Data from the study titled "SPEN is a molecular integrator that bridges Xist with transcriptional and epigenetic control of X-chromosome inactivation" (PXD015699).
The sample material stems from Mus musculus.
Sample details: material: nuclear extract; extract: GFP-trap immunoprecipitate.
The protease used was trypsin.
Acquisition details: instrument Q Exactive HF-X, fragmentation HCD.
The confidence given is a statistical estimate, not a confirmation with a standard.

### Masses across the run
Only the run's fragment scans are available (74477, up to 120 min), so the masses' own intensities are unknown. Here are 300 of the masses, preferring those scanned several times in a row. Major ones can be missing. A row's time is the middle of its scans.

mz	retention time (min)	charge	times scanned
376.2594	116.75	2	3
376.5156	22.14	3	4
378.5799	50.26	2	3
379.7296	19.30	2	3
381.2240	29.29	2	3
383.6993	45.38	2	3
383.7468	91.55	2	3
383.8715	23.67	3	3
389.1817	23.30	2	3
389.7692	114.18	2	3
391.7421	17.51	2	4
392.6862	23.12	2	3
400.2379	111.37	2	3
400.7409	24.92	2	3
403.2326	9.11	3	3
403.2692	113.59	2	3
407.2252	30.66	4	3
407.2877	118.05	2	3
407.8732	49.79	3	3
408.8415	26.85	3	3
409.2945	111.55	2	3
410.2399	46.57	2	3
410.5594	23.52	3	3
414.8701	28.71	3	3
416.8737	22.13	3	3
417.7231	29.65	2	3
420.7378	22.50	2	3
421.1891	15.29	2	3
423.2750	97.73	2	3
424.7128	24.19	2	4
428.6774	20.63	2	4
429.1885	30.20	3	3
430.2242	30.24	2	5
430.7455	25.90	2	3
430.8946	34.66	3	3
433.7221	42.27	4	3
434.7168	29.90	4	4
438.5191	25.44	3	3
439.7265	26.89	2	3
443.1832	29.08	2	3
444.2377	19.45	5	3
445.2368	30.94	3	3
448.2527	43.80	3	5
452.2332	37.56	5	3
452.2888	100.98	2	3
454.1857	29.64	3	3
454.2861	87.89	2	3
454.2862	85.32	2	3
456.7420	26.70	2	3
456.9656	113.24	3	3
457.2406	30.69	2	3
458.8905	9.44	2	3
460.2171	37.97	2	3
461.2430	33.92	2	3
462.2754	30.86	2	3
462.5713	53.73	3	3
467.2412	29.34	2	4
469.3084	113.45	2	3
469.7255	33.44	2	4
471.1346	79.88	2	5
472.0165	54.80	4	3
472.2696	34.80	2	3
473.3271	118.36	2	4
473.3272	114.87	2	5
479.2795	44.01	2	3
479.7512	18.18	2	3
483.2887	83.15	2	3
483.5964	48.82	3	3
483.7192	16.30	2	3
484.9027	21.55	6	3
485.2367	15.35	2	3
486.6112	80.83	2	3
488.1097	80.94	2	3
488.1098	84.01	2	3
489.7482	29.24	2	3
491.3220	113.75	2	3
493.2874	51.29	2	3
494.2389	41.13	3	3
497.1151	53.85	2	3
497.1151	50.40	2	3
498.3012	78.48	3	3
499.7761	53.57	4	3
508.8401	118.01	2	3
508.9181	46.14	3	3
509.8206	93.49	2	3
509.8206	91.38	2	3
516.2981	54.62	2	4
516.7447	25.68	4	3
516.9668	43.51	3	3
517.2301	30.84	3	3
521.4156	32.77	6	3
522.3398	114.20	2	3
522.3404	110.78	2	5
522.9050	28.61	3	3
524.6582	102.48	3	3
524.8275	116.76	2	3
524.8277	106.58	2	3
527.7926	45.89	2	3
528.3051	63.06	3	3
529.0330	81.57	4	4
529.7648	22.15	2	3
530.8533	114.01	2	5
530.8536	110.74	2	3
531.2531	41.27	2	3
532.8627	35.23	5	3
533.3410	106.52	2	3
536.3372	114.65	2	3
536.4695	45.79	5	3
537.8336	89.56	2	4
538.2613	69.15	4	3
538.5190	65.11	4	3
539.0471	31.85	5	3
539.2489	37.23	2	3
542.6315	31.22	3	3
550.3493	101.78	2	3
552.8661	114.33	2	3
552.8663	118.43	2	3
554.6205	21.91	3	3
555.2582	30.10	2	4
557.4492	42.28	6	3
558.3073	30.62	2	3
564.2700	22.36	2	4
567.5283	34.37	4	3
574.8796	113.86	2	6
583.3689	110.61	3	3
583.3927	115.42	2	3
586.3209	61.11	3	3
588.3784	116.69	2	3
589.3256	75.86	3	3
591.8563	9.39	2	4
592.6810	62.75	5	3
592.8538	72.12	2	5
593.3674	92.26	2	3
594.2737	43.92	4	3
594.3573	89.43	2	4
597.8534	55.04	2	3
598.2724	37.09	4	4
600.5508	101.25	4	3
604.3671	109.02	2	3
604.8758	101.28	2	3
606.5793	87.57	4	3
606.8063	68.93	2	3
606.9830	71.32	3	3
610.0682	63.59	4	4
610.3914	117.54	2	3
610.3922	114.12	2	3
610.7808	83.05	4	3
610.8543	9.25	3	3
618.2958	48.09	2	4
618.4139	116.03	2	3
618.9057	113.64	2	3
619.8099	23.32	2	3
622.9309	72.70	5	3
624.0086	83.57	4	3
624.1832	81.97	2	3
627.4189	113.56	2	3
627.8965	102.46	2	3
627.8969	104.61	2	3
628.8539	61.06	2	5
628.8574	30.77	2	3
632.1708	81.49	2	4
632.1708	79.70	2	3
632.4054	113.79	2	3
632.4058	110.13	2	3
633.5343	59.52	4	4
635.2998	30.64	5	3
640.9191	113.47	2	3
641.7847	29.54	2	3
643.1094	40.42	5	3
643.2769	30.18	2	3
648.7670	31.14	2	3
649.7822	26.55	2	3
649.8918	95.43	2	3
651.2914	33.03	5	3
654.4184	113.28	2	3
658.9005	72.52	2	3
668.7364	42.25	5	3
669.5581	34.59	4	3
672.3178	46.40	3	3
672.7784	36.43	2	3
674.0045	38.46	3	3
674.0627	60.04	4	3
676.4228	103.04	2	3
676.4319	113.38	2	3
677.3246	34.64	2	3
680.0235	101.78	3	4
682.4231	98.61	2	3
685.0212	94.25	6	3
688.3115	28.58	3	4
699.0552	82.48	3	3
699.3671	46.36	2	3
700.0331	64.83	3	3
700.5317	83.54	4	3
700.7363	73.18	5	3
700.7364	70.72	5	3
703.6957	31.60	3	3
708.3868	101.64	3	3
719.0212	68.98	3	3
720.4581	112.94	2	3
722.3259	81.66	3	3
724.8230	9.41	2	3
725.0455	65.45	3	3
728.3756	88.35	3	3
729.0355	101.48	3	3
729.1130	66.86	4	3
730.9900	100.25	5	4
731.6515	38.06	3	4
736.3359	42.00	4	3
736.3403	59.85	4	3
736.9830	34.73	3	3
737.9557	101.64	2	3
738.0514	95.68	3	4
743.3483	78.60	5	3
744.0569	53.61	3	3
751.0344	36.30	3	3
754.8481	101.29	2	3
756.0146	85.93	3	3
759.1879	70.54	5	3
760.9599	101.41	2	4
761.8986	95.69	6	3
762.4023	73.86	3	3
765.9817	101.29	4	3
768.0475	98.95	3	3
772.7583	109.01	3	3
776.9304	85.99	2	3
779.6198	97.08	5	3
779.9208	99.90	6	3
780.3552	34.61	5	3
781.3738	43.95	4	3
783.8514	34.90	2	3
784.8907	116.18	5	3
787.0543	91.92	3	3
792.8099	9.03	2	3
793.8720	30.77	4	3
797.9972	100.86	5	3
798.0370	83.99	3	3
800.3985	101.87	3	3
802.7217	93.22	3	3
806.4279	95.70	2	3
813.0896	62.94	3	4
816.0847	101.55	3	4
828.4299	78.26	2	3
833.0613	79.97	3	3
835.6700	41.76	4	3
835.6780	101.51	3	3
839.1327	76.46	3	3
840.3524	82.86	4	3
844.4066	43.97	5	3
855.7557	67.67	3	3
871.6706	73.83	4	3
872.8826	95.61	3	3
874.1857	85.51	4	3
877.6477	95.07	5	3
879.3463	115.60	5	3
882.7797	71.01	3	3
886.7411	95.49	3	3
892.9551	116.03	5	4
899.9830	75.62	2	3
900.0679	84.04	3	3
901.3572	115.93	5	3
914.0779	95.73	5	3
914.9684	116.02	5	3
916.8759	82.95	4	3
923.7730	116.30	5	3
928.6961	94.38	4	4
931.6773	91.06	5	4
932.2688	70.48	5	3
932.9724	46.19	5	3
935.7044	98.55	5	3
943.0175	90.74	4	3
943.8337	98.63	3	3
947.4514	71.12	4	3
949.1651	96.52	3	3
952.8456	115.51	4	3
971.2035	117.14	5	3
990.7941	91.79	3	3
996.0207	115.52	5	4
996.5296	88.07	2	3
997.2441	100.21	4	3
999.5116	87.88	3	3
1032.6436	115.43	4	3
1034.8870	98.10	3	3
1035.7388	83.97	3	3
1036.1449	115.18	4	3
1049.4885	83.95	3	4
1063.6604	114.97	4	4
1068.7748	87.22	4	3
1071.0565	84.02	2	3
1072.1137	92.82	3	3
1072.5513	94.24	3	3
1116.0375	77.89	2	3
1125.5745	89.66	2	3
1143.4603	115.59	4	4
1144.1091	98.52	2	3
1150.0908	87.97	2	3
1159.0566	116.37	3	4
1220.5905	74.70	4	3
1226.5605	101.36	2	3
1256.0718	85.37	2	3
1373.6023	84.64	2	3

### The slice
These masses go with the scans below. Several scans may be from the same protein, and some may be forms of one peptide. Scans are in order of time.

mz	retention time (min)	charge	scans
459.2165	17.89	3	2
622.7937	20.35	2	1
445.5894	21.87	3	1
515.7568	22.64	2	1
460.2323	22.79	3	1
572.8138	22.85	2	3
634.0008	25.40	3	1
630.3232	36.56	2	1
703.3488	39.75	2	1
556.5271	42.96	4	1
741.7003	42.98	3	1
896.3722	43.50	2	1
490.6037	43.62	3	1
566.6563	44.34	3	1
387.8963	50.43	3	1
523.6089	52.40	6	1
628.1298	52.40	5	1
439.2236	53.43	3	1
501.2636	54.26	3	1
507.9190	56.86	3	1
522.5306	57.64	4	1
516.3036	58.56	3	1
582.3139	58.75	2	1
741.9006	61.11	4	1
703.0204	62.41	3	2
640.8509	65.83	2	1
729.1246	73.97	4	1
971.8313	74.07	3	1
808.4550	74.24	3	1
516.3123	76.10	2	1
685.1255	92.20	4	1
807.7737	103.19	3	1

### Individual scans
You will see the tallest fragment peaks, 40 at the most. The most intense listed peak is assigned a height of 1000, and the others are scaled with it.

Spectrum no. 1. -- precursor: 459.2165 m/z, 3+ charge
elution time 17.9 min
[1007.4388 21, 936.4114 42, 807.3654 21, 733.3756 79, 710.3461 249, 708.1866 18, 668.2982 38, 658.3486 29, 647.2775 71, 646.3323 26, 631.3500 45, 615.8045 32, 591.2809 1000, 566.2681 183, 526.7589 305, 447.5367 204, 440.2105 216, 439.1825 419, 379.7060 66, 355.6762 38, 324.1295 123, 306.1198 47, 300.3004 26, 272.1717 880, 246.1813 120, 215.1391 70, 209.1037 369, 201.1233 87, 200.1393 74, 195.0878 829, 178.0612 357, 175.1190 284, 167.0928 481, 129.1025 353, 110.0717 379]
Best candidate: GHEVERENYSR [90%]
Peak identities: {"y1": 175.1190, "y5": 668.2982, "y8^2+": 526.7589, "y9^2+": 591.2809, "y10^3+": 440.2105, "b2": 195.0878, "b3": 324.1295, "y7-NH3": 936.4114, "b3-H2O": 306.1198, "a2": 167.0928, "immonium H": 110.0717}

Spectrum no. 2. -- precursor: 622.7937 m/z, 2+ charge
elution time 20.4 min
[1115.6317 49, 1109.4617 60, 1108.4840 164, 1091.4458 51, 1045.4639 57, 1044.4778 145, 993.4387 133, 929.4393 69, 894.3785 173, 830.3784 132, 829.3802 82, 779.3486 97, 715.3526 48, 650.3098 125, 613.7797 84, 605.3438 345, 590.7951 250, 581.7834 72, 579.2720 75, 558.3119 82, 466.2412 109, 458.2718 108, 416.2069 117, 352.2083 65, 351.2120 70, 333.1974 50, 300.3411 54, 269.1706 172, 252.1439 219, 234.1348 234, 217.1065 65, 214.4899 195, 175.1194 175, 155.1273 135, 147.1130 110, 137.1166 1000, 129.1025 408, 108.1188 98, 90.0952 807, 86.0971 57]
Best candidate: K(+8)DVDEAYM(ox)NK(+8) [99%]
Peak identities: {"y1": 155.1273, "y2": 269.1706, "y3": 416.2069, "y4": 579.2720, "y5": 650.3098, "y6": 779.3486, "y7": 894.3785, "y8": 993.4387, "y9": 1108.4840, "b2": 252.1439, "b3": 351.2120, "b4": 466.2412, "b7": 829.3802, "y1-H2O": 137.1166, "y3-CH4SO": 352.2083, "y6-CH4SO": 715.3526, "y7-CH4SO": 830.3784, "y9-CH4SO": 1044.4778, "y9-NH3": 1091.4458, "b2-H2O": 234.1348, "b3-H2O": 333.1974, "prec-CH4SO^2+": 590.7951}

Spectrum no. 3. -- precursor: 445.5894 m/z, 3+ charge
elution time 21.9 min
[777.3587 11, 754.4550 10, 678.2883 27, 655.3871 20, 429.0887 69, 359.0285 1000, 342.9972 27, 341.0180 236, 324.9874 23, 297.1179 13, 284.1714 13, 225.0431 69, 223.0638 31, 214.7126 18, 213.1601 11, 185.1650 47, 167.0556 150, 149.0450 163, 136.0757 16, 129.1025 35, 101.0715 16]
Best candidate: QGQPAVVSGVHKK [60%]
Peak identities: {"y6": 655.3871, "y7": 754.4550, "y1-H2O": 129.1025, "b3-NH3": 297.1179, "a1": 101.0715}

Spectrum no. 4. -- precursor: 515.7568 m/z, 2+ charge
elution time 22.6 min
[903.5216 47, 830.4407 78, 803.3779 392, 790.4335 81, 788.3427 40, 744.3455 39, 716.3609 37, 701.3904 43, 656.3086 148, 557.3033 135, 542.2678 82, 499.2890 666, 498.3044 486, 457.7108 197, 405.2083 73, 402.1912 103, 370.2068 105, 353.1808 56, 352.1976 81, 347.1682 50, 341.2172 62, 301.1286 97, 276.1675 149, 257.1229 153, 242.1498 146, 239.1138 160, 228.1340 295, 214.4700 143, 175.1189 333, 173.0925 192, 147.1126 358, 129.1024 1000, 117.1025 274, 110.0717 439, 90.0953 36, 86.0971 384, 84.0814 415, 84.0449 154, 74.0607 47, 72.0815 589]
Best candidate: VQFNHETR [99%]
Peak identities: {"y1": 175.1189, "y2": 276.1675, "y3": 405.2083, "y4": 542.2678, "y5": 656.3086, "y6": 803.3779, "y6^2+": 402.1912, "b2": 228.1340, "y7-NH3^2+": 457.7108, "immonium V": 72.0815, "immonium T": 74.0607, "immonium E-H2O": 84.0449, "immonium H": 110.0717}

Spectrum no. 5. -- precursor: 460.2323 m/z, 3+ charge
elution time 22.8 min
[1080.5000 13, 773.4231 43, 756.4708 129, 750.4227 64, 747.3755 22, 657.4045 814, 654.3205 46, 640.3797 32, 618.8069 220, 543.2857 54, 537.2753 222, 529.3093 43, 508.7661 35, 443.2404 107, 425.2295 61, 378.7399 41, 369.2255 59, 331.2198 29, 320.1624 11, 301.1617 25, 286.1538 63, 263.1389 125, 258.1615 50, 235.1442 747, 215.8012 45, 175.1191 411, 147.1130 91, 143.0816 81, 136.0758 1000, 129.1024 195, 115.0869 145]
Best candidate: AAYGNSQAVGERR [99%]
Peak identities: {"y1": 175.1191, "y2": 331.2198, "y9^2+": 508.7661, "y10^2+": 537.2753, "y11^2+": 618.8069, "y12^2+": 654.3205, "b2": 143.0816, "y3-NH3": 443.2404, "a2": 115.0869, "immonium Y": 136.0758}

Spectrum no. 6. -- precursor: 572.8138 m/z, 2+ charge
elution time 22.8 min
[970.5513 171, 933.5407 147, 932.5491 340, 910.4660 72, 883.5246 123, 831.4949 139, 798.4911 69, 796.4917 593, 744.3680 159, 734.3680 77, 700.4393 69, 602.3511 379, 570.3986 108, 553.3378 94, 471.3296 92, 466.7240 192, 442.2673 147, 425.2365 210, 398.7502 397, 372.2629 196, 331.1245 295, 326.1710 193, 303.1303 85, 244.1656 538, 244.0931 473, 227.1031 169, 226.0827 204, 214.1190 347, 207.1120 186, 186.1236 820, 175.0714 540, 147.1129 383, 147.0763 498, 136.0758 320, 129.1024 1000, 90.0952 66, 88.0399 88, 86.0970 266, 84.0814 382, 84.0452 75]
Best candidate: SSSSPEVVKPK [99%]
Peak identities: {"y1": 147.1129, "y2": 244.1656, "y3": 372.2629, "y4": 471.3296, "y5": 570.3986, "y7": 796.4917, "y7^2+": 398.7502, "y8": 883.5246, "y8^2+": 442.2673, "y9": 970.5513, "b2": 175.0714, "y1-H2O": 129.1024, "b3-H2O": 244.0931, "b4-H2O": 331.1245, "a2": 147.0763, "PE internal": 227.1031, "PEV internal": 326.1710, "PEVV internal": 425.2365, "PEVVK internal": 553.3378, "immonium E-H2O": 84.0452, "immonium K-NH3": 84.0814}

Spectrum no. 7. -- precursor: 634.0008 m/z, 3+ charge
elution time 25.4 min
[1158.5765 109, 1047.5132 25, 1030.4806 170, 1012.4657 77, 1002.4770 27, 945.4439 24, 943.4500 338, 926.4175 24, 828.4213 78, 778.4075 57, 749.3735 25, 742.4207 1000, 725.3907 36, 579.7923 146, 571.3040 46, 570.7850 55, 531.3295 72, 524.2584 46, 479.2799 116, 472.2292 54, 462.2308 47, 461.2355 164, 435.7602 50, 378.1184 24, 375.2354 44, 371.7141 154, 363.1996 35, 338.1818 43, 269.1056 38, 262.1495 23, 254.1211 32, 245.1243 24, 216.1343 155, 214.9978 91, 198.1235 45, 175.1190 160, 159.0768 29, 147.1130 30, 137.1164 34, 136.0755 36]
Best candidate: RKGEVEEDSKPNGVLSR [99%]
Peak identities: {"y1": 175.1190, "y2": 262.1495, "y3": 375.2354, "y5": 531.3295, "y7": 742.4207, "y7^2+": 371.7141, "y8^2+": 435.7602, "y9^2+": 479.2799, "b7": 828.4213, "b8": 943.4500, "b8^2+": 472.2292, "b9": 1030.4806, "b10": 1158.5765, "b10^2+": 579.7923, "y2-NH3": 245.1243, "y7-NH3": 725.3907, "y7-NH3^2+": 363.1996, "b8-NH3": 926.4175, "b9-H2O": 1012.4657, "b10-H2O^2+": 570.7850, "SK-H2O internal": 198.1235, "SK internal": 216.1343}

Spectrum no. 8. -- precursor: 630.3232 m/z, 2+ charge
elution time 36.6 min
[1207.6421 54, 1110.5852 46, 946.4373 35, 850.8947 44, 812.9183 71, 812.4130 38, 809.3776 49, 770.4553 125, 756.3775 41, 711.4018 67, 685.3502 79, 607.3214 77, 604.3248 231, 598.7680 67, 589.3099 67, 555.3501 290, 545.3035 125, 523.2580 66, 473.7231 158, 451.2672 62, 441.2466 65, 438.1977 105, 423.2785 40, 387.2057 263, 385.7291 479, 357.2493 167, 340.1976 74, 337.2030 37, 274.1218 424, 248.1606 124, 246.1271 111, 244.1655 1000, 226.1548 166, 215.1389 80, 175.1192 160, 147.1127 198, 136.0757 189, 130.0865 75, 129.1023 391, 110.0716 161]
Best candidate: ITVHSS(ph)PPLTK [65%]; alternatively ITVHS(ph)SPPLTK [35%]
The doubt is over which residue is modified.
Peak identities, assuming the first: {"y1": 147.1127, "y2": 248.1606, "y5": 555.3501, "y7": 809.3776, "y8": 946.4373, "y8^2+": 473.7231, "y9^2+": 523.2580, "b2": 215.1389, "b4": 451.2672, "y1-H2O": 129.1023, "y1-NH3": 130.0865, "y7-H3PO4": 711.4018, "b6-H3PO4": 607.3214, "immonium H": 110.0716}

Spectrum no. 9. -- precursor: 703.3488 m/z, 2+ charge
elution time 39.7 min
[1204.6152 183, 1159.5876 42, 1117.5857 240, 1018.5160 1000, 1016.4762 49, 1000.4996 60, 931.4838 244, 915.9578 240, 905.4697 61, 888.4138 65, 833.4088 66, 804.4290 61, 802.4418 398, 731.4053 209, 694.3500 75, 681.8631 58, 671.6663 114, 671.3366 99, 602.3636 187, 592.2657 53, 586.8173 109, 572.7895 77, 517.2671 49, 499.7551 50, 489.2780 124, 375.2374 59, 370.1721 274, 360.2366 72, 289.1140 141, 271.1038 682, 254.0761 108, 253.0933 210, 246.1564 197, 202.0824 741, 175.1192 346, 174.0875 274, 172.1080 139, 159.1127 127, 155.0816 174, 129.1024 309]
Best candidate: NSSVSEAELNTVR [99%]
Peak identities: {"y1": 175.1192, "y3": 375.2374, "y4": 489.2780, "y5": 602.3636, "y6": 731.4053, "y7": 802.4418, "y8": 931.4838, "y9": 1018.5160, "y10": 1117.5857, "y11": 1204.6152, "b2": 202.0824, "b3": 289.1140, "y9-H2O": 1000.4996, "b3-H2O": 271.1038, "b4-H2O": 370.1721, "a2": 174.0875, "prec-H2O^2+": 694.3500}

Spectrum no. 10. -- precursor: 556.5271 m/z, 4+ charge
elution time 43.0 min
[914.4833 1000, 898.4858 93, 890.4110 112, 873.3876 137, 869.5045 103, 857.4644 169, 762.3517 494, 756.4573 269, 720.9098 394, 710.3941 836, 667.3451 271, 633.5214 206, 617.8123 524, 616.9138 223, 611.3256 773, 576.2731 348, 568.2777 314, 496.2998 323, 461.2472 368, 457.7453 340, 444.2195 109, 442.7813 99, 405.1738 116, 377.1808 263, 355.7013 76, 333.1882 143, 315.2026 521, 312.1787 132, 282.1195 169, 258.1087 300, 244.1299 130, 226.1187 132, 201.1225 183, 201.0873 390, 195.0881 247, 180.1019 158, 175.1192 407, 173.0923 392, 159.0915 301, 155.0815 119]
Best candidate: HGSPSTPDRTVVVQWDQGTR [99%]
Peak identities: {"y1": 175.1192, "y3": 333.1882, "y4": 461.2472, "y5": 576.2731, "y6": 762.3517, "y7": 890.4110, "b2": 195.0881, "b3": 282.1195, "b11^2+": 568.2777, "b12^2+": 617.8123, "b13^2+": 667.3451, "y4-NH3": 444.2195, "y7-NH3": 873.3876, "immonium W": 159.0915}

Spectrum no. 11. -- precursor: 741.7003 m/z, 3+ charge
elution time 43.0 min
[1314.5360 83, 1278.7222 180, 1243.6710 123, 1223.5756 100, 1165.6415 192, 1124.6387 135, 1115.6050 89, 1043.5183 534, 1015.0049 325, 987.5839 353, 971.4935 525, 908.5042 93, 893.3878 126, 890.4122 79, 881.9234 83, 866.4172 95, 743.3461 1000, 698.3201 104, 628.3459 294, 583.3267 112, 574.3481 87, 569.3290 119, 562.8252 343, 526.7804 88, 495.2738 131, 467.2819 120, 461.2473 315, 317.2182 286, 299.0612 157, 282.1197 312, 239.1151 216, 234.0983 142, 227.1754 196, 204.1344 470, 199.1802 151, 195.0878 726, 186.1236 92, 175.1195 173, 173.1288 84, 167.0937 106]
Same neutral mass as scan 10, in a different charge state and at about the same time. Recurring here: scan 10's b2, b3, y1, y4 and y7.
Best candidate: HGSPSTPDRTVVVQWDQGTR [90%]
Peak identities: {"y1": 175.1195, "y4": 461.2473, "y7": 890.4122, "y17^2+": 971.4935, "y18^2+": 1015.0049, "y19^2+": 1043.5183, "b2": 195.0878, "b3": 282.1197, "b16^2+": 881.9234, "a2": 167.0937}
Probably co-isolated: LLMHGKEVGSIIGK/2 at m/z 741.43, with y2 204.1344, b2 227.1754, y3 317.2182, b4 495.2738, b8 908.5042, y10 987.5839, y11 1124.6387, b11 1165.6415, b12 1278.7222

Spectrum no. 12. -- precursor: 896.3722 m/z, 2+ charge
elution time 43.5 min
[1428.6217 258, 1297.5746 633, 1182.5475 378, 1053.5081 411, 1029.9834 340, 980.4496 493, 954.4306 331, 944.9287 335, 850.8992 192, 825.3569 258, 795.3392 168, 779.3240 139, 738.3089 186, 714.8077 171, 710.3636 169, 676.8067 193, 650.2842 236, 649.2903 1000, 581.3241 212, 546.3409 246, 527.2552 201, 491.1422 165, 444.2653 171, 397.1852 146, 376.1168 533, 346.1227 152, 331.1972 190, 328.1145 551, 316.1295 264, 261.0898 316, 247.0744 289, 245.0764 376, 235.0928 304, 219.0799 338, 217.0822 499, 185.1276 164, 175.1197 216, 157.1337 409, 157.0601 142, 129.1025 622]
Best candidate: ALKMHEDEVEDMEDT [99%]
Peak identities: {"y2": 235.0928, "b2": 185.1276, "b4": 444.2653, "b5": 581.3241, "b6": 710.3636, "b8": 954.4306, "b9": 1053.5081, "b9^2+": 527.2552, "b10": 1182.5475, "b11": 1297.5746, "b11^2+": 649.2903, "b12": 1428.6217, "b12^2+": 714.8077, "b13^2+": 779.3240, "y2-H2O": 217.0822, "y3-H2O": 346.1227, "a2": 157.1337, "DM-CO internal": 219.0799, "ED internal": 245.0764, "DM internal": 247.0744, "ME internal": 261.0898, "EDM internal": 376.1168, "DMED internal": 491.1422}

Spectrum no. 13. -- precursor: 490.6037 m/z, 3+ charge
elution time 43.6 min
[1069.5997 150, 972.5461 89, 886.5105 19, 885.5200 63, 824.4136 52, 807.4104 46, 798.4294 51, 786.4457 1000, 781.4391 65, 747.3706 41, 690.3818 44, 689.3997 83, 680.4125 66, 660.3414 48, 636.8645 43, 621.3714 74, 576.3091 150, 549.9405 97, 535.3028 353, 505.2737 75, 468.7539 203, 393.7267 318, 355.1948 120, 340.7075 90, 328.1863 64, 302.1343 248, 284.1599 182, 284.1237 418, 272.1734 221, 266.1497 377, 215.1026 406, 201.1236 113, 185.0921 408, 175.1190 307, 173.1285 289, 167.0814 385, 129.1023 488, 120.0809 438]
Best candidate: VDSVPSVPLASKDR [99%]
Peak identities: {"y1": 175.1190, "y4": 505.2737, "y5": 576.3091, "y6": 689.3997, "y7": 786.4457, "y7^2+": 393.7267, "y8": 885.5200, "y9": 972.5461, "y10": 1069.5997, "y10^2+": 535.3028, "b2": 215.1026, "b3": 302.1343, "b3-H2O": 284.1237, "PS-H2O internal": 167.0814, "PS internal": 185.0921, "SVP-H2O internal": 266.1497, "SVP internal": 284.1599}

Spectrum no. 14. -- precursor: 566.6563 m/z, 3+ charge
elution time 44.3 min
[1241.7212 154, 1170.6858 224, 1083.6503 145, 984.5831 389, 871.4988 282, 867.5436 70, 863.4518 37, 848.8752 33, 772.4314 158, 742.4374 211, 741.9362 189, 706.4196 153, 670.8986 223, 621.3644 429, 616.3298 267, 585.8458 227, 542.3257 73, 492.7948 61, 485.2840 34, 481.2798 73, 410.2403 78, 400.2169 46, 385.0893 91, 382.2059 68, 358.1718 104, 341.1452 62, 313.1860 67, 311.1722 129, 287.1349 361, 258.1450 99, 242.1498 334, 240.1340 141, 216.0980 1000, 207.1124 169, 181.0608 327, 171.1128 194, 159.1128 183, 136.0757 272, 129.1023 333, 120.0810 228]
Best candidate: SQAAVASVIVRPPSSTK [99%]
Peak identities: {"y6": 616.3298, "y7": 772.4314, "y8": 871.4988, "y9": 984.5831, "y9^2+": 492.7948, "y10": 1083.6503, "y10^2+": 542.3257, "y11": 1170.6858, "y11^2+": 585.8458, "y12": 1241.7212, "y12^2+": 621.3644, "y13^2+": 670.8986, "y14^2+": 706.4196, "y15^2+": 741.9362, "b2": 216.0980, "b3": 287.1349, "b4": 358.1718, "y1-H2O": 129.1023, "b4-NH3": 341.1452, "AV internal": 171.1128, "VAS-H2O internal": 240.1340, "AAV internal": 242.1498, "VAS internal": 258.1450, "AAVA internal": 313.1860, "y15^2+ 13C": 742.4374}

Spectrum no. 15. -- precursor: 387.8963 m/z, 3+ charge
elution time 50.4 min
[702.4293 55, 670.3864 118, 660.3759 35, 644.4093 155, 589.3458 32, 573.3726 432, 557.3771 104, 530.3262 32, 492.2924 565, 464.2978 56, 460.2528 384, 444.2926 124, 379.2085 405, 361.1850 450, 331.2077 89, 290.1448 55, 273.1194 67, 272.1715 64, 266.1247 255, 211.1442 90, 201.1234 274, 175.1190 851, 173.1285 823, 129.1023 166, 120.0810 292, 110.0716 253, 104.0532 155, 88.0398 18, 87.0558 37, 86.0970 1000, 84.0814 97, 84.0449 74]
Best candidate: HQLLPLVADR [99%]
Peak identities: {"y1": 175.1190, "y2": 290.1448, "y3": 361.1850, "y4": 460.2528, "y6": 670.3864, "b2": 266.1247, "b3": 379.2085, "b4": 492.2924, "b5": 589.3458, "b6": 702.4293, "y2-NH3": 273.1194, "a4": 464.2978, "LP internal": 211.1442, "immonium Q-NH3": 84.0449, "immonium L/I": 86.0970, "immonium D": 88.0398, "immonium H": 110.0716}

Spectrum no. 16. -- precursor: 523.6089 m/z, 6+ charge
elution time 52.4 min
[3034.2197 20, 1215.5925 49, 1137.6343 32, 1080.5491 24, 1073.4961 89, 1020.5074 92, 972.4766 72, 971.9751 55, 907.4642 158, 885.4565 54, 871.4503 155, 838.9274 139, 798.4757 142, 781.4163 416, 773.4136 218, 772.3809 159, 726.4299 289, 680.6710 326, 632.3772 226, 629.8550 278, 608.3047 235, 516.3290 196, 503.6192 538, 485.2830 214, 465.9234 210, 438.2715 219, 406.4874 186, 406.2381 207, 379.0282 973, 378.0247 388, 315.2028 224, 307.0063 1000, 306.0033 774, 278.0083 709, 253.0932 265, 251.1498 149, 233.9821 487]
Best candidate: ISKEQGLEVLPEHDPIRDQSWYVNRK [90%]
Peak identities: {"y4": 516.3290, "y8": 1080.5491, "y12^2+": 781.4163, "y13^2+": 838.9274, "y14^2+": 907.4642, "y15^2+": 971.9751, "y16^2+": 1020.5074, "y16^3+": 680.6710, "b8": 885.4565, "y15^2+ 13C": 972.4766}

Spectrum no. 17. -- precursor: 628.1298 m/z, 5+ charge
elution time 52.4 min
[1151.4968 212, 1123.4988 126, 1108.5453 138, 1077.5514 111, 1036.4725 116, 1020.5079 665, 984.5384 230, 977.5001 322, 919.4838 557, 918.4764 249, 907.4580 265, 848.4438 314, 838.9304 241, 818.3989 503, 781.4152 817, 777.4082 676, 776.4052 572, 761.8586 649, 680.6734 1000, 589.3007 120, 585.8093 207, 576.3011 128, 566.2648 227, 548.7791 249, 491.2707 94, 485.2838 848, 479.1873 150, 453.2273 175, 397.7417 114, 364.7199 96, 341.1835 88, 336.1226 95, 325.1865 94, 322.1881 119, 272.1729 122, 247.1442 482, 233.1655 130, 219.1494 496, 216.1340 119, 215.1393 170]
Same neutral mass as scan 16, in a different charge state and at about the same time. The peaks in common include that scan's y12^2+, y13^2+, y14^2+, y16^2+ and y16^3+.
Best candidate: ISKEQGLEVLPEHDPIRDQSWYVNRK [60%]
Peak identities: {"y12^2+": 781.4152, "y13^2+": 838.9304, "y14^2+": 907.4580, "y16^2+": 1020.5079, "y16^3+": 680.6734, "b9": 984.5384, "y6-NH3": 848.4438, "PEHD internal": 479.1873}

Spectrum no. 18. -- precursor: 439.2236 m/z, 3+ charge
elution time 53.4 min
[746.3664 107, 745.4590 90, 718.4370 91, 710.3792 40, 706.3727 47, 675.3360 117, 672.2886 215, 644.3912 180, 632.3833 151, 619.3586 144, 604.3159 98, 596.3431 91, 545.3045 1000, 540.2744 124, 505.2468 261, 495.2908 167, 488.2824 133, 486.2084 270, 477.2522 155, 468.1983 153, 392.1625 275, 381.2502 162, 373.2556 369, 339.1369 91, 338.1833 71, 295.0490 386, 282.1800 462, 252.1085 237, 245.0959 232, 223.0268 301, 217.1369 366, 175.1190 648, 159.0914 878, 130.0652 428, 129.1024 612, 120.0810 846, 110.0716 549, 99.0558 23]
Best candidate: HNSFWVGDVVR [99%]
Peak identities: {"y1": 175.1190, "y3": 373.2556, "y4": 488.2824, "y5": 545.3045, "b2": 252.1085, "b3": 339.1369, "b4": 486.2084, "b5": 672.2886, "b4-H2O": 468.1983, "immonium H": 110.0716, "immonium F": 120.0810, "immonium W": 159.0914}

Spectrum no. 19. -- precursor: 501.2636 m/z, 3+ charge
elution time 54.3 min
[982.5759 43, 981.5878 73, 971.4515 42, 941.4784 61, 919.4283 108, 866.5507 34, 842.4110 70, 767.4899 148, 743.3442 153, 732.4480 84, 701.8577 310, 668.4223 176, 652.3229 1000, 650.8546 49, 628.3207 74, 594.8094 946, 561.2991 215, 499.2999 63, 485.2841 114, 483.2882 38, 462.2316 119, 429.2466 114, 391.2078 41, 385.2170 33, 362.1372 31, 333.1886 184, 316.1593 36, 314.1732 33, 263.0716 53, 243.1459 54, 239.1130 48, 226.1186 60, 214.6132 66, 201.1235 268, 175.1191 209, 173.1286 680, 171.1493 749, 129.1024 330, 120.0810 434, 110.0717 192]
Best candidate: VVDIRGWDVETGR [99%]
Peak identities: {"y1": 175.1191, "y3": 333.1886, "y4": 462.2316, "y5": 561.2991, "y8": 919.4283, "y10^2+": 594.8094, "y11^2+": 652.3229, "y12^2+": 701.8577, "b3": 314.1732, "b8": 941.4784, "y3-NH3": 316.1593, "a2": 171.1493, "DIR internal": 385.2170}

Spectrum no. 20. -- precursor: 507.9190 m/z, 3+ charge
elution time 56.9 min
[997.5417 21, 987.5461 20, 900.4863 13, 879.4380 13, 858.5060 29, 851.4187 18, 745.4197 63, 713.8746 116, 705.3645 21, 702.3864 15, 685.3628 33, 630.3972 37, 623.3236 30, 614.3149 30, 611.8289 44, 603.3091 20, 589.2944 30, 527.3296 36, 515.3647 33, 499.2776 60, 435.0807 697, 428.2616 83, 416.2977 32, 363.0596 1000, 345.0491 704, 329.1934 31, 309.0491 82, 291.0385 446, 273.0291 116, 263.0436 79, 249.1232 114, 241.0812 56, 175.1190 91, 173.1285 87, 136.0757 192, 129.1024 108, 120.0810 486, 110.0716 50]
Best candidate: FEEEELDDVLRK [99%]
Peak identities: {"y3": 416.2977, "y4": 515.3647, "y5": 630.3972, "y6": 745.4197, "y7": 858.5060, "y8": 987.5461, "y10^2+": 623.3236, "y1-H2O": 129.1024, "y10-H2O^2+": 614.3149, "a2": 249.1232, "immonium F": 120.0810}

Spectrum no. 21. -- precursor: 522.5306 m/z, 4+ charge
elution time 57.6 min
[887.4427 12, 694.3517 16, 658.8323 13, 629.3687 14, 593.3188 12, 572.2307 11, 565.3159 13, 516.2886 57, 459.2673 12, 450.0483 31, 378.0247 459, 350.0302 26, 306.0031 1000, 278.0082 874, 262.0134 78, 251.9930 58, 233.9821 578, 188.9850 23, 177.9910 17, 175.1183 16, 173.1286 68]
Best candidate: SDPEHPGRLVVEAALGNVAR [90%]
Peak identities: {"y1": 175.1183, "y4": 459.2673, "y5": 516.2886, "y6": 629.3687, "b12^2+": 658.8323, "b13^2+": 694.3517}

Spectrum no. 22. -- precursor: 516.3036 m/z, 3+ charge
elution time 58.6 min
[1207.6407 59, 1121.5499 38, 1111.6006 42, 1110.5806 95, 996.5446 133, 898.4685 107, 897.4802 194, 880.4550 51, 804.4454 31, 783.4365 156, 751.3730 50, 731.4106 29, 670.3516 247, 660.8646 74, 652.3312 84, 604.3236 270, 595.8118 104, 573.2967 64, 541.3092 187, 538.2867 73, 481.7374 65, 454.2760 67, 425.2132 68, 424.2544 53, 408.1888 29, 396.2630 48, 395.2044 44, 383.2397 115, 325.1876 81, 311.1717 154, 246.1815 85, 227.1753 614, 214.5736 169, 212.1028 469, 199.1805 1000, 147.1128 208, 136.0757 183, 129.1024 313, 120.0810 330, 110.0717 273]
Best candidate: IILPNVNLESAHVK [99%]
Peak identities: {"y1": 147.1128, "y2": 246.1815, "y3": 383.2397, "y4": 454.2760, "y5": 541.3092, "y6": 670.3516, "y7": 783.4365, "y8": 897.4802, "y9": 996.5446, "y10": 1110.5806, "y11": 1207.6407, "y11^2+": 604.3236, "y12^2+": 660.8646, "b2": 227.1753, "y1-H2O": 129.1024, "y8-NH3": 880.4550, "y11-NH3^2+": 595.8118, "a2": 199.1805, "PN internal": 212.1028, "PNV internal": 311.1717, "LPN internal": 325.1876, "SAHV internal": 395.2044, "LPNV internal": 424.2544, "PNVN internal": 425.2132, "immonium H": 110.0717}

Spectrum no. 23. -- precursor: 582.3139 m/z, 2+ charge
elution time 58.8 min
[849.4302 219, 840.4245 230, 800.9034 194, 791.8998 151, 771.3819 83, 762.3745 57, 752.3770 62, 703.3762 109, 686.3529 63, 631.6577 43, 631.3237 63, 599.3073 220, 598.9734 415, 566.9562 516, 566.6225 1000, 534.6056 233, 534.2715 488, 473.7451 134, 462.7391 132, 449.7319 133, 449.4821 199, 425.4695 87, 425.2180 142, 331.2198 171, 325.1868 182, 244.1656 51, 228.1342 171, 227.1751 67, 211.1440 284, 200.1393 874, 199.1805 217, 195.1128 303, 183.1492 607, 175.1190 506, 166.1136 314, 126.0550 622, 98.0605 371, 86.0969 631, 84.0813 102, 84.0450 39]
Best candidate: unassigned

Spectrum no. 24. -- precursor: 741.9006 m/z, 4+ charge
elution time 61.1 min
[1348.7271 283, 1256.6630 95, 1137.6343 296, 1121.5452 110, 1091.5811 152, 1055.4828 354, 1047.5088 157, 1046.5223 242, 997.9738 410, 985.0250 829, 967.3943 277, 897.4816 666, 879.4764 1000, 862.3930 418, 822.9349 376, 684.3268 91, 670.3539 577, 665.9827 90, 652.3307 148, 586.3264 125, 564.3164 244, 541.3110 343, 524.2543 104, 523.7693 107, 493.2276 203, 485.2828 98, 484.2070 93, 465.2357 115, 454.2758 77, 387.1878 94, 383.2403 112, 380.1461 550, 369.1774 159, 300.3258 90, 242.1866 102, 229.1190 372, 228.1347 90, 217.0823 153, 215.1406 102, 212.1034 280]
Compared with scan 22, this peptide measures about 1417.68 Da heavier. The peaks in common include that scan's y3, y4, y5, y6 and y8.
Best candidate: TDYLKPEAGETGRIILPNVNLESAHVK [90%]
Peak identities: {"y3": 383.2403, "y4": 454.2758, "y5": 541.3110, "y6": 670.3539, "y8": 897.4816, "b2": 217.0823, "b3": 380.1461, "b4": 493.2276, "b15^2+": 822.9349, "b16^2+": 879.4764, "b18^2+": 985.0250, "b20^2+": 1091.5811, "a4": 465.2357, "PN internal": 212.1034, "NL internal": 228.1347, "LK internal": 242.1866, "PEAGE internal": 484.2070}

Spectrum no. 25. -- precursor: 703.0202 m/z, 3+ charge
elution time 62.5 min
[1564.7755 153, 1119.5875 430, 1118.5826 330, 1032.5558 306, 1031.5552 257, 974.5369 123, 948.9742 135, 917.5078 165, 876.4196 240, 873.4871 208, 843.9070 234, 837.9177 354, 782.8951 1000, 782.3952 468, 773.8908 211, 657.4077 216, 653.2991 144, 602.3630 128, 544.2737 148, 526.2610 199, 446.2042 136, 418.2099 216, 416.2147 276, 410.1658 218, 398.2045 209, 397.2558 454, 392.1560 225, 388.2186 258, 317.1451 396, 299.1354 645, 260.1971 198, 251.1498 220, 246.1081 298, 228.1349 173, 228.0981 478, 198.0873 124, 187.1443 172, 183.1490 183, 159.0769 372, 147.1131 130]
Best candidate: TGSAVQPGSGFSGTTDFIHLK [99%]
Peak identities: {"y1": 147.1131, "y2": 260.1971, "y3": 397.2558, "y5": 657.4077, "y7": 873.4871, "y8": 974.5369, "y9": 1031.5552, "y10": 1118.5826, "y15^2+": 782.3952, "b2": 159.0769, "b3": 246.1081, "b4": 317.1451, "b5": 416.2147, "b6": 544.2737, "y16-NH3^2+": 837.9177, "b3-H2O": 228.0981, "b4-H2O": 299.1354, "b5-H2O": 398.2045, "b6-H2O": 526.2610, "a5": 388.2186, "VQ internal": 228.1349, "IH internal": 251.1498, "PGSGF internal": 446.2042, "y9 13C": 1032.5558, "y10 13C": 1119.5875}

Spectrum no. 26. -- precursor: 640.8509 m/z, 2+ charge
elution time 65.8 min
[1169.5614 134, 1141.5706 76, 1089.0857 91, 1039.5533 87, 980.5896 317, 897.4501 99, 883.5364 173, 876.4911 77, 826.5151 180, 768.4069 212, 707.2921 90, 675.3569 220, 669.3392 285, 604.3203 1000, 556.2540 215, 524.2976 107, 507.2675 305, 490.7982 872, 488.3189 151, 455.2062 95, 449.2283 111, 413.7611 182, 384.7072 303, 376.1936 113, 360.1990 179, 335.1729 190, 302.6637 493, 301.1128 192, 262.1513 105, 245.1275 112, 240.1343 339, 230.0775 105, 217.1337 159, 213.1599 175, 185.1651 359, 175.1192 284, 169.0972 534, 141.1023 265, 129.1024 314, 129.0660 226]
Best candidate: AGGDPGPLQLLSR [99%]
Peak identities: {"y1": 175.1192, "y2": 262.1513, "y4": 488.3189, "y7": 826.5151, "y7^2+": 413.7611, "y8": 883.5364, "y9": 980.5896, "y9^2+": 490.7982, "b2": 129.0660, "b4": 301.1128, "y2-NH3": 245.1275, "GGD internal": 230.0775}
Probably co-isolated: LVNNGEKLEFLHKTPVEEVPAAIAPFQGR/5 at m/z 641.55, with b2 213.1599, y3 360.1990, y4 507.2675, y5 604.3203, y6 675.3569

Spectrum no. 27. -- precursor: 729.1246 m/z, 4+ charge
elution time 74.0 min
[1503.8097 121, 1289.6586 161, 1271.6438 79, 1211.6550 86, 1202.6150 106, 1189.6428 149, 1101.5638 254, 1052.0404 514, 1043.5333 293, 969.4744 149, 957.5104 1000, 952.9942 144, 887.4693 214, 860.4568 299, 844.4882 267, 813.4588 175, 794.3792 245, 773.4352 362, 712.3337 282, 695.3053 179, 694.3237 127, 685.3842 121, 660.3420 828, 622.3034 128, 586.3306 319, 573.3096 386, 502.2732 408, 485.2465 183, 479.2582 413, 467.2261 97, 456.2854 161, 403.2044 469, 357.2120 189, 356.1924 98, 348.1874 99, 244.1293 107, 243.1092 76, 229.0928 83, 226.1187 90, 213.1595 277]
Best candidate: QNLQGGNVPTMNGVSQVLQNVLHHSNK [90%]
Peak identities: {"y3": 348.1874, "y4": 485.2465, "y5": 622.3034, "y10": 1189.6428, "y13": 1503.8097, "y16^2+": 887.4693, "y17^2+": 952.9942, "y19^2+": 1052.0404, "y20^2+": 1101.5638, "b2": 243.1092, "b3": 356.1924, "b7": 712.3337, "y2-NH3": 244.1293, "y19-NH3^2+": 1043.5333, "b4-NH3": 467.2261, "b7-H2O": 694.3237, "b7-NH3": 695.3053, "b8-NH3": 794.3792, "GGN internal": 229.0928}
Probably co-isolated: LVSGVLGSALSTGSPSLSAVGNGR/3 at m/z 729.40, with b2 213.1595, b4 357.2120, y4 403.2044, y5 502.2732, y6 573.3096, y7 660.3420, y9 860.4568, y10 957.5104, y13 1202.6150

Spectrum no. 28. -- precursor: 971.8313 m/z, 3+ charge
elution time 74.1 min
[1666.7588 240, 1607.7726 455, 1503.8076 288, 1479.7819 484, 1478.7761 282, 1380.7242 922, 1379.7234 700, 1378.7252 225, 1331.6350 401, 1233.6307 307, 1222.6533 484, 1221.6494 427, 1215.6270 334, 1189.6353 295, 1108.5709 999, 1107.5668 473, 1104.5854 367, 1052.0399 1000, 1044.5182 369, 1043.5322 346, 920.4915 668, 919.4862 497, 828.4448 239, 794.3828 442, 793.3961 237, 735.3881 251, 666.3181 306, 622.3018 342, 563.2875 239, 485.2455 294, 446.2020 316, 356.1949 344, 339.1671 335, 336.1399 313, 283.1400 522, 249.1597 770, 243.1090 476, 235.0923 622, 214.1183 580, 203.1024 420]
The same neutral mass as scan 27, at another charge and at about the same time. Shared peaks include that scan's b2, b3, y4, y5, y10, y13 and y19^2+.
Best candidate: QNLQGGNVPTMNGVSQVLQNVLHHSNK [90%]
Peak identities: {"y4": 485.2455, "y5": 622.3018, "y6": 735.3881, "y10": 1189.6353, "y13": 1503.8076, "y19^2+": 1052.0399, "y23^2+": 1215.6270, "b2": 243.1090, "b3": 356.1949, "y19-NH3^2+": 1043.5322, "b3-NH3": 339.1671, "b8-H2O": 793.3961, "b8-NH3": 794.3828, "b16-H2O": 1607.7726}
Probably co-isolated: NVSYVSAISTPIFSAQEK/2 at m/z 971.00, with b2 214.1183, y8 919.4862, y10 1107.5668, y13 1378.7252, b13 1379.7234

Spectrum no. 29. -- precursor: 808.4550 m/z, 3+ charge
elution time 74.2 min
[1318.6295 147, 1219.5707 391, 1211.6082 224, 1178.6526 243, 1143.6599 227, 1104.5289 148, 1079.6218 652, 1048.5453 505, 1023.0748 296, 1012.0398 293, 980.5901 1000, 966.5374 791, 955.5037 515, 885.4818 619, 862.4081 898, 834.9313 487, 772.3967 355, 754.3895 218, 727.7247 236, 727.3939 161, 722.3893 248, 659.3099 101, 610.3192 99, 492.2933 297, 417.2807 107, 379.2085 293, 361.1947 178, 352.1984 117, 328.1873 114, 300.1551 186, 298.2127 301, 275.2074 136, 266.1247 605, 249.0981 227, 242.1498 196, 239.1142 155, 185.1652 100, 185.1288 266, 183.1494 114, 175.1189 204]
Compared with scan 15, the neutral mass is about 1261.68 Da heavier. Shared peaks include scan 15's b2, b3, b4 and y1.
Best candidate: HQLLPLVADRAGGDPGPLQLLSR [90%]
Peak identities: {"y1": 175.1189, "y9": 980.5901, "y19^2+": 966.5374, "y20^2+": 1023.0748, "y21^2+": 1079.6218, "b2": 266.1247, "b3": 379.2085, "b4": 492.2933, "b10": 1143.6599, "b14^2+": 722.3893, "b2-NH3": 249.0981, "b3-H2O": 361.1947, "QL internal": 242.1498}
Probably co-isolated: THLYGSLLYYLQIAQRPDEPDTLEAAKK/4 at m/z 809.18, with b2 239.1142, y2 275.2074, b3 352.1984, y4 417.2807, b7 772.3967, b8 885.4818, b9 1048.5453, b10 1211.6082

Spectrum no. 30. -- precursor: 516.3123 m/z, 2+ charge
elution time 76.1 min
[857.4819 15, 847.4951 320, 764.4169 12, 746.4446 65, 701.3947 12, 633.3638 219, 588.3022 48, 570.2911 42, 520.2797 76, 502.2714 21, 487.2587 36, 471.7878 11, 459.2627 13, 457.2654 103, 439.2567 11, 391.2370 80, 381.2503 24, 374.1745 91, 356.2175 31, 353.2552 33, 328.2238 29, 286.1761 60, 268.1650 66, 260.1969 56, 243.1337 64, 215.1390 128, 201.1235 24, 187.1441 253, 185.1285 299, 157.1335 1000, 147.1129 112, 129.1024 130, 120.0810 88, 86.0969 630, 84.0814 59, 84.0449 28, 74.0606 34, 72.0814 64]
Best candidate: AITILEMIK [99%]
Peak identities: {"y1": 147.1129, "y2": 260.1969, "y3": 391.2370, "y4": 520.2797, "y5": 633.3638, "y6": 746.4446, "y7": 847.4951, "b2": 185.1285, "b3": 286.1761, "y1-H2O": 129.1024, "y4-H2O": 502.2714, "y8-H2O^2+": 471.7878, "b3-H2O": 268.1650, "b4-H2O": 381.2503, "a2": 157.1335, "IT-CO internal": 187.1441, "IT internal": 215.1390, "LE internal": 243.1337, "ITI internal": 328.2238, "ILE internal": 356.2175, "LEM internal": 374.1745, "TILE internal": 457.2654, "ILEM internal": 487.2587, "immonium T": 74.0606, "immonium E-H2O": 84.0449, "immonium K-NH3": 84.0814, "immonium L/I": 86.0969}

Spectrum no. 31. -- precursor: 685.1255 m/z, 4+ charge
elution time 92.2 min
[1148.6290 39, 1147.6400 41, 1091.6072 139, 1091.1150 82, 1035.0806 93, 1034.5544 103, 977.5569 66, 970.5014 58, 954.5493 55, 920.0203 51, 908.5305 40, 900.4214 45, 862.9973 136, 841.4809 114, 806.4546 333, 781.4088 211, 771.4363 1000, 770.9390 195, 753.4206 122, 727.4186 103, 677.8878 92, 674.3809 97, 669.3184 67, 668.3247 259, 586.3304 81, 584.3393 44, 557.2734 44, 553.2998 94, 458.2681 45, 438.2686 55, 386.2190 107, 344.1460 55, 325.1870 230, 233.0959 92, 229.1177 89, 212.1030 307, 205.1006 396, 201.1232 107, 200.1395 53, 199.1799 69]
Best candidate: TMPNILDDIIASVVENKIPPNKTSK [99%]
Peak identities: {"y6": 674.3809, "y7": 771.4363, "y7^2+": 386.2190, "y12^2+": 677.8878, "y13^2+": 727.4186, "y14^2+": 770.9390, "y15^2+": 806.4546, "y16^2+": 862.9973, "y19^2+": 1034.5544, "y20^2+": 1091.1150, "y21^2+": 1147.6400, "b2": 233.0959, "b5": 557.2734, "b8": 900.4214, "y7-H2O": 753.4206, "a2": 205.1006, "LD-CO internal": 201.1232, "PN internal": 212.1030, "LD internal": 229.1177, "PNI internal": 325.1870, "LDD internal": 344.1460, "PNIL internal": 438.2686, "PNILD internal": 553.2998, "PNILDD internal": 668.3247, "y20^2+ 13C": 1091.6072}

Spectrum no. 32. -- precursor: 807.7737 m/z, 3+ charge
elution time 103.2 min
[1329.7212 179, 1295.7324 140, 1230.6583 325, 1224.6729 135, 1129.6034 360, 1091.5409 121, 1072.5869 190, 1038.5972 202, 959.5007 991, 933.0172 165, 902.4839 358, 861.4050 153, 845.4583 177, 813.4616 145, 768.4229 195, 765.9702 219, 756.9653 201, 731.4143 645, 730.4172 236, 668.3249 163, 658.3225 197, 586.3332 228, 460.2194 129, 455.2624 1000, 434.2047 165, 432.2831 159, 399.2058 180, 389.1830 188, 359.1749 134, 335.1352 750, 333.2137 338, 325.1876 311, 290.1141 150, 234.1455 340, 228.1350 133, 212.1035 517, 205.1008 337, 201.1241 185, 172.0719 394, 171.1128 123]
Compared with scan 31, the neutral mass is about 316.17 Da lighter. Moved by the same mass, divided by the ion's charge: that scan's y7 to 455.2624 (y4 here), y7^2+ to 228.1350 (y4^2+ here), y20^2+ to 933.0172 (y17^2+ here).
Best candidate: TMPNILDDIIASVVENKIPPNK [60%]
Peak identities: {"y4": 455.2624, "y4^2+": 228.1350, "y9": 1038.5972, "y12": 1295.7324, "y17^2+": 933.0172, "y20^3+": 730.4172, "b21-NH3^2+": 1129.6034, "a2": 205.1008, "PNI internal": 325.1876, "PNILDD internal": 668.3249}

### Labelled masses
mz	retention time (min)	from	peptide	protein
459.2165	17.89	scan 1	GHEVERENYSR	Jmjd1c
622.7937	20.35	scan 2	K(+8)DVDEAYM(ox)NK(+8)	-
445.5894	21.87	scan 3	QGQPAVVSGVHKK (uncertain)	Jmjd1c, if the peptide is right
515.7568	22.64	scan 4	VQFNHETR	Mib2
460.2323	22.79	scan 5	AAYGNSQAVGERR	Jmjd1c
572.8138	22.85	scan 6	SSSSPEVVKPK	Jmjd1c
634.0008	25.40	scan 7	RKGEVEEDSKPNGVLSR	Jmjd1c
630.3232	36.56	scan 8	ITVHSS(ph)PPLTK (site uncertain)	Jmjd1c
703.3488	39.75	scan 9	NSSVSEAELNTVR	Jmjd1c
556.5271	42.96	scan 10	HGSPSTPDRTVVVQWDQGTR	Mib2
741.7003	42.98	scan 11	HGSPSTPDRTVVVQWDQGTR	Mib2
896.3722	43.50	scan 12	ALKMHEDEVEDMEDT	Jmjd1c
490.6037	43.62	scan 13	VDSVPSVPLASKDR	Jmjd1c
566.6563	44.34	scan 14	SQAAVASVIVRPPSSTK	Jmjd1c
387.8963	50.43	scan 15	HQLLPLVADR	Mib2
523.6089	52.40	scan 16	ISKEQGLEVLPEHDPIRDQSWYVNRK	Jmjd1c
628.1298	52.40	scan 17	ISKEQGLEVLPEHDPIRDQSWYVNRK (uncertain)	Jmjd1c, if the peptide is right
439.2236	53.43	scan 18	HNSFWVGDVVR	Mib2
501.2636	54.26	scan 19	VVDIRGWDVETGR	Mib2
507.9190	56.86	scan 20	FEEEELDDVLRK	Jmjd1c
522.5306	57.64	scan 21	SDPEHPGRLVVEAALGNVAR	Mib2
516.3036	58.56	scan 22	IILPNVNLESAHVK	Jmjd1c
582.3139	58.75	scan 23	unassigned	-
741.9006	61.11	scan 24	TDYLKPEAGETGRIILPNVNLESAHVK	Jmjd1c
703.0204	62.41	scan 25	TGSAVQPGSGFSGTTDFIHLK	Jmjd1c
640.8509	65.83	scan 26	AGGDPGPLQLLSR	Mib2
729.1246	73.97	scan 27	QNLQGGNVPTMNGVSQVLQNVLHHSNK	Jmjd1c
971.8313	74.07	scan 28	QNLQGGNVPTMNGVSQVLQNVLHHSNK	Jmjd1c
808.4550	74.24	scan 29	HQLLPLVADRAGGDPGPLQLLSR	Mib2
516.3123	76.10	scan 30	AITILEMIK	Epc2
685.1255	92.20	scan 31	TMPNILDDIIASVVENKIPPNKTSK	Jmjd1c
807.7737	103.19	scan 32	TMPNILDDIIASVVENKIPPNK (uncertain)	Jmjd1c, if the peptide is right

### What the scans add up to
- Scans 1, 5, 6, 7, 8, 9, 12, 13, 14, 16, 20, 22, 24, 25, 27, 28 and 31: 16 peptides of Probable JmjC domain-containing histone demethylation protein 2C (Jmjd1c, Q69ZK6). These scans cover residues 457-467, 479-491, 757-767, 854-864, 1109-1139, 1151-1177, 1274-1294, 1307-1319, 1471-1487, 1750-1776, 1914-1938, 2177-2188, 2219-2244 and 2336-2350 of its 2350 residues. Scans 3, 17 and 32 may belong here too.
- Scans 4, 10, 11, 15, 18, 19, 21, 26 and 29: 8 peptides of E3 ubiquitin-protein ligase MIB2 (Mib2, Q8R516). These scans cover residues 42-61, 184-196, 307-314, 325-335, 436-455 and 728-750 of its 973 residues.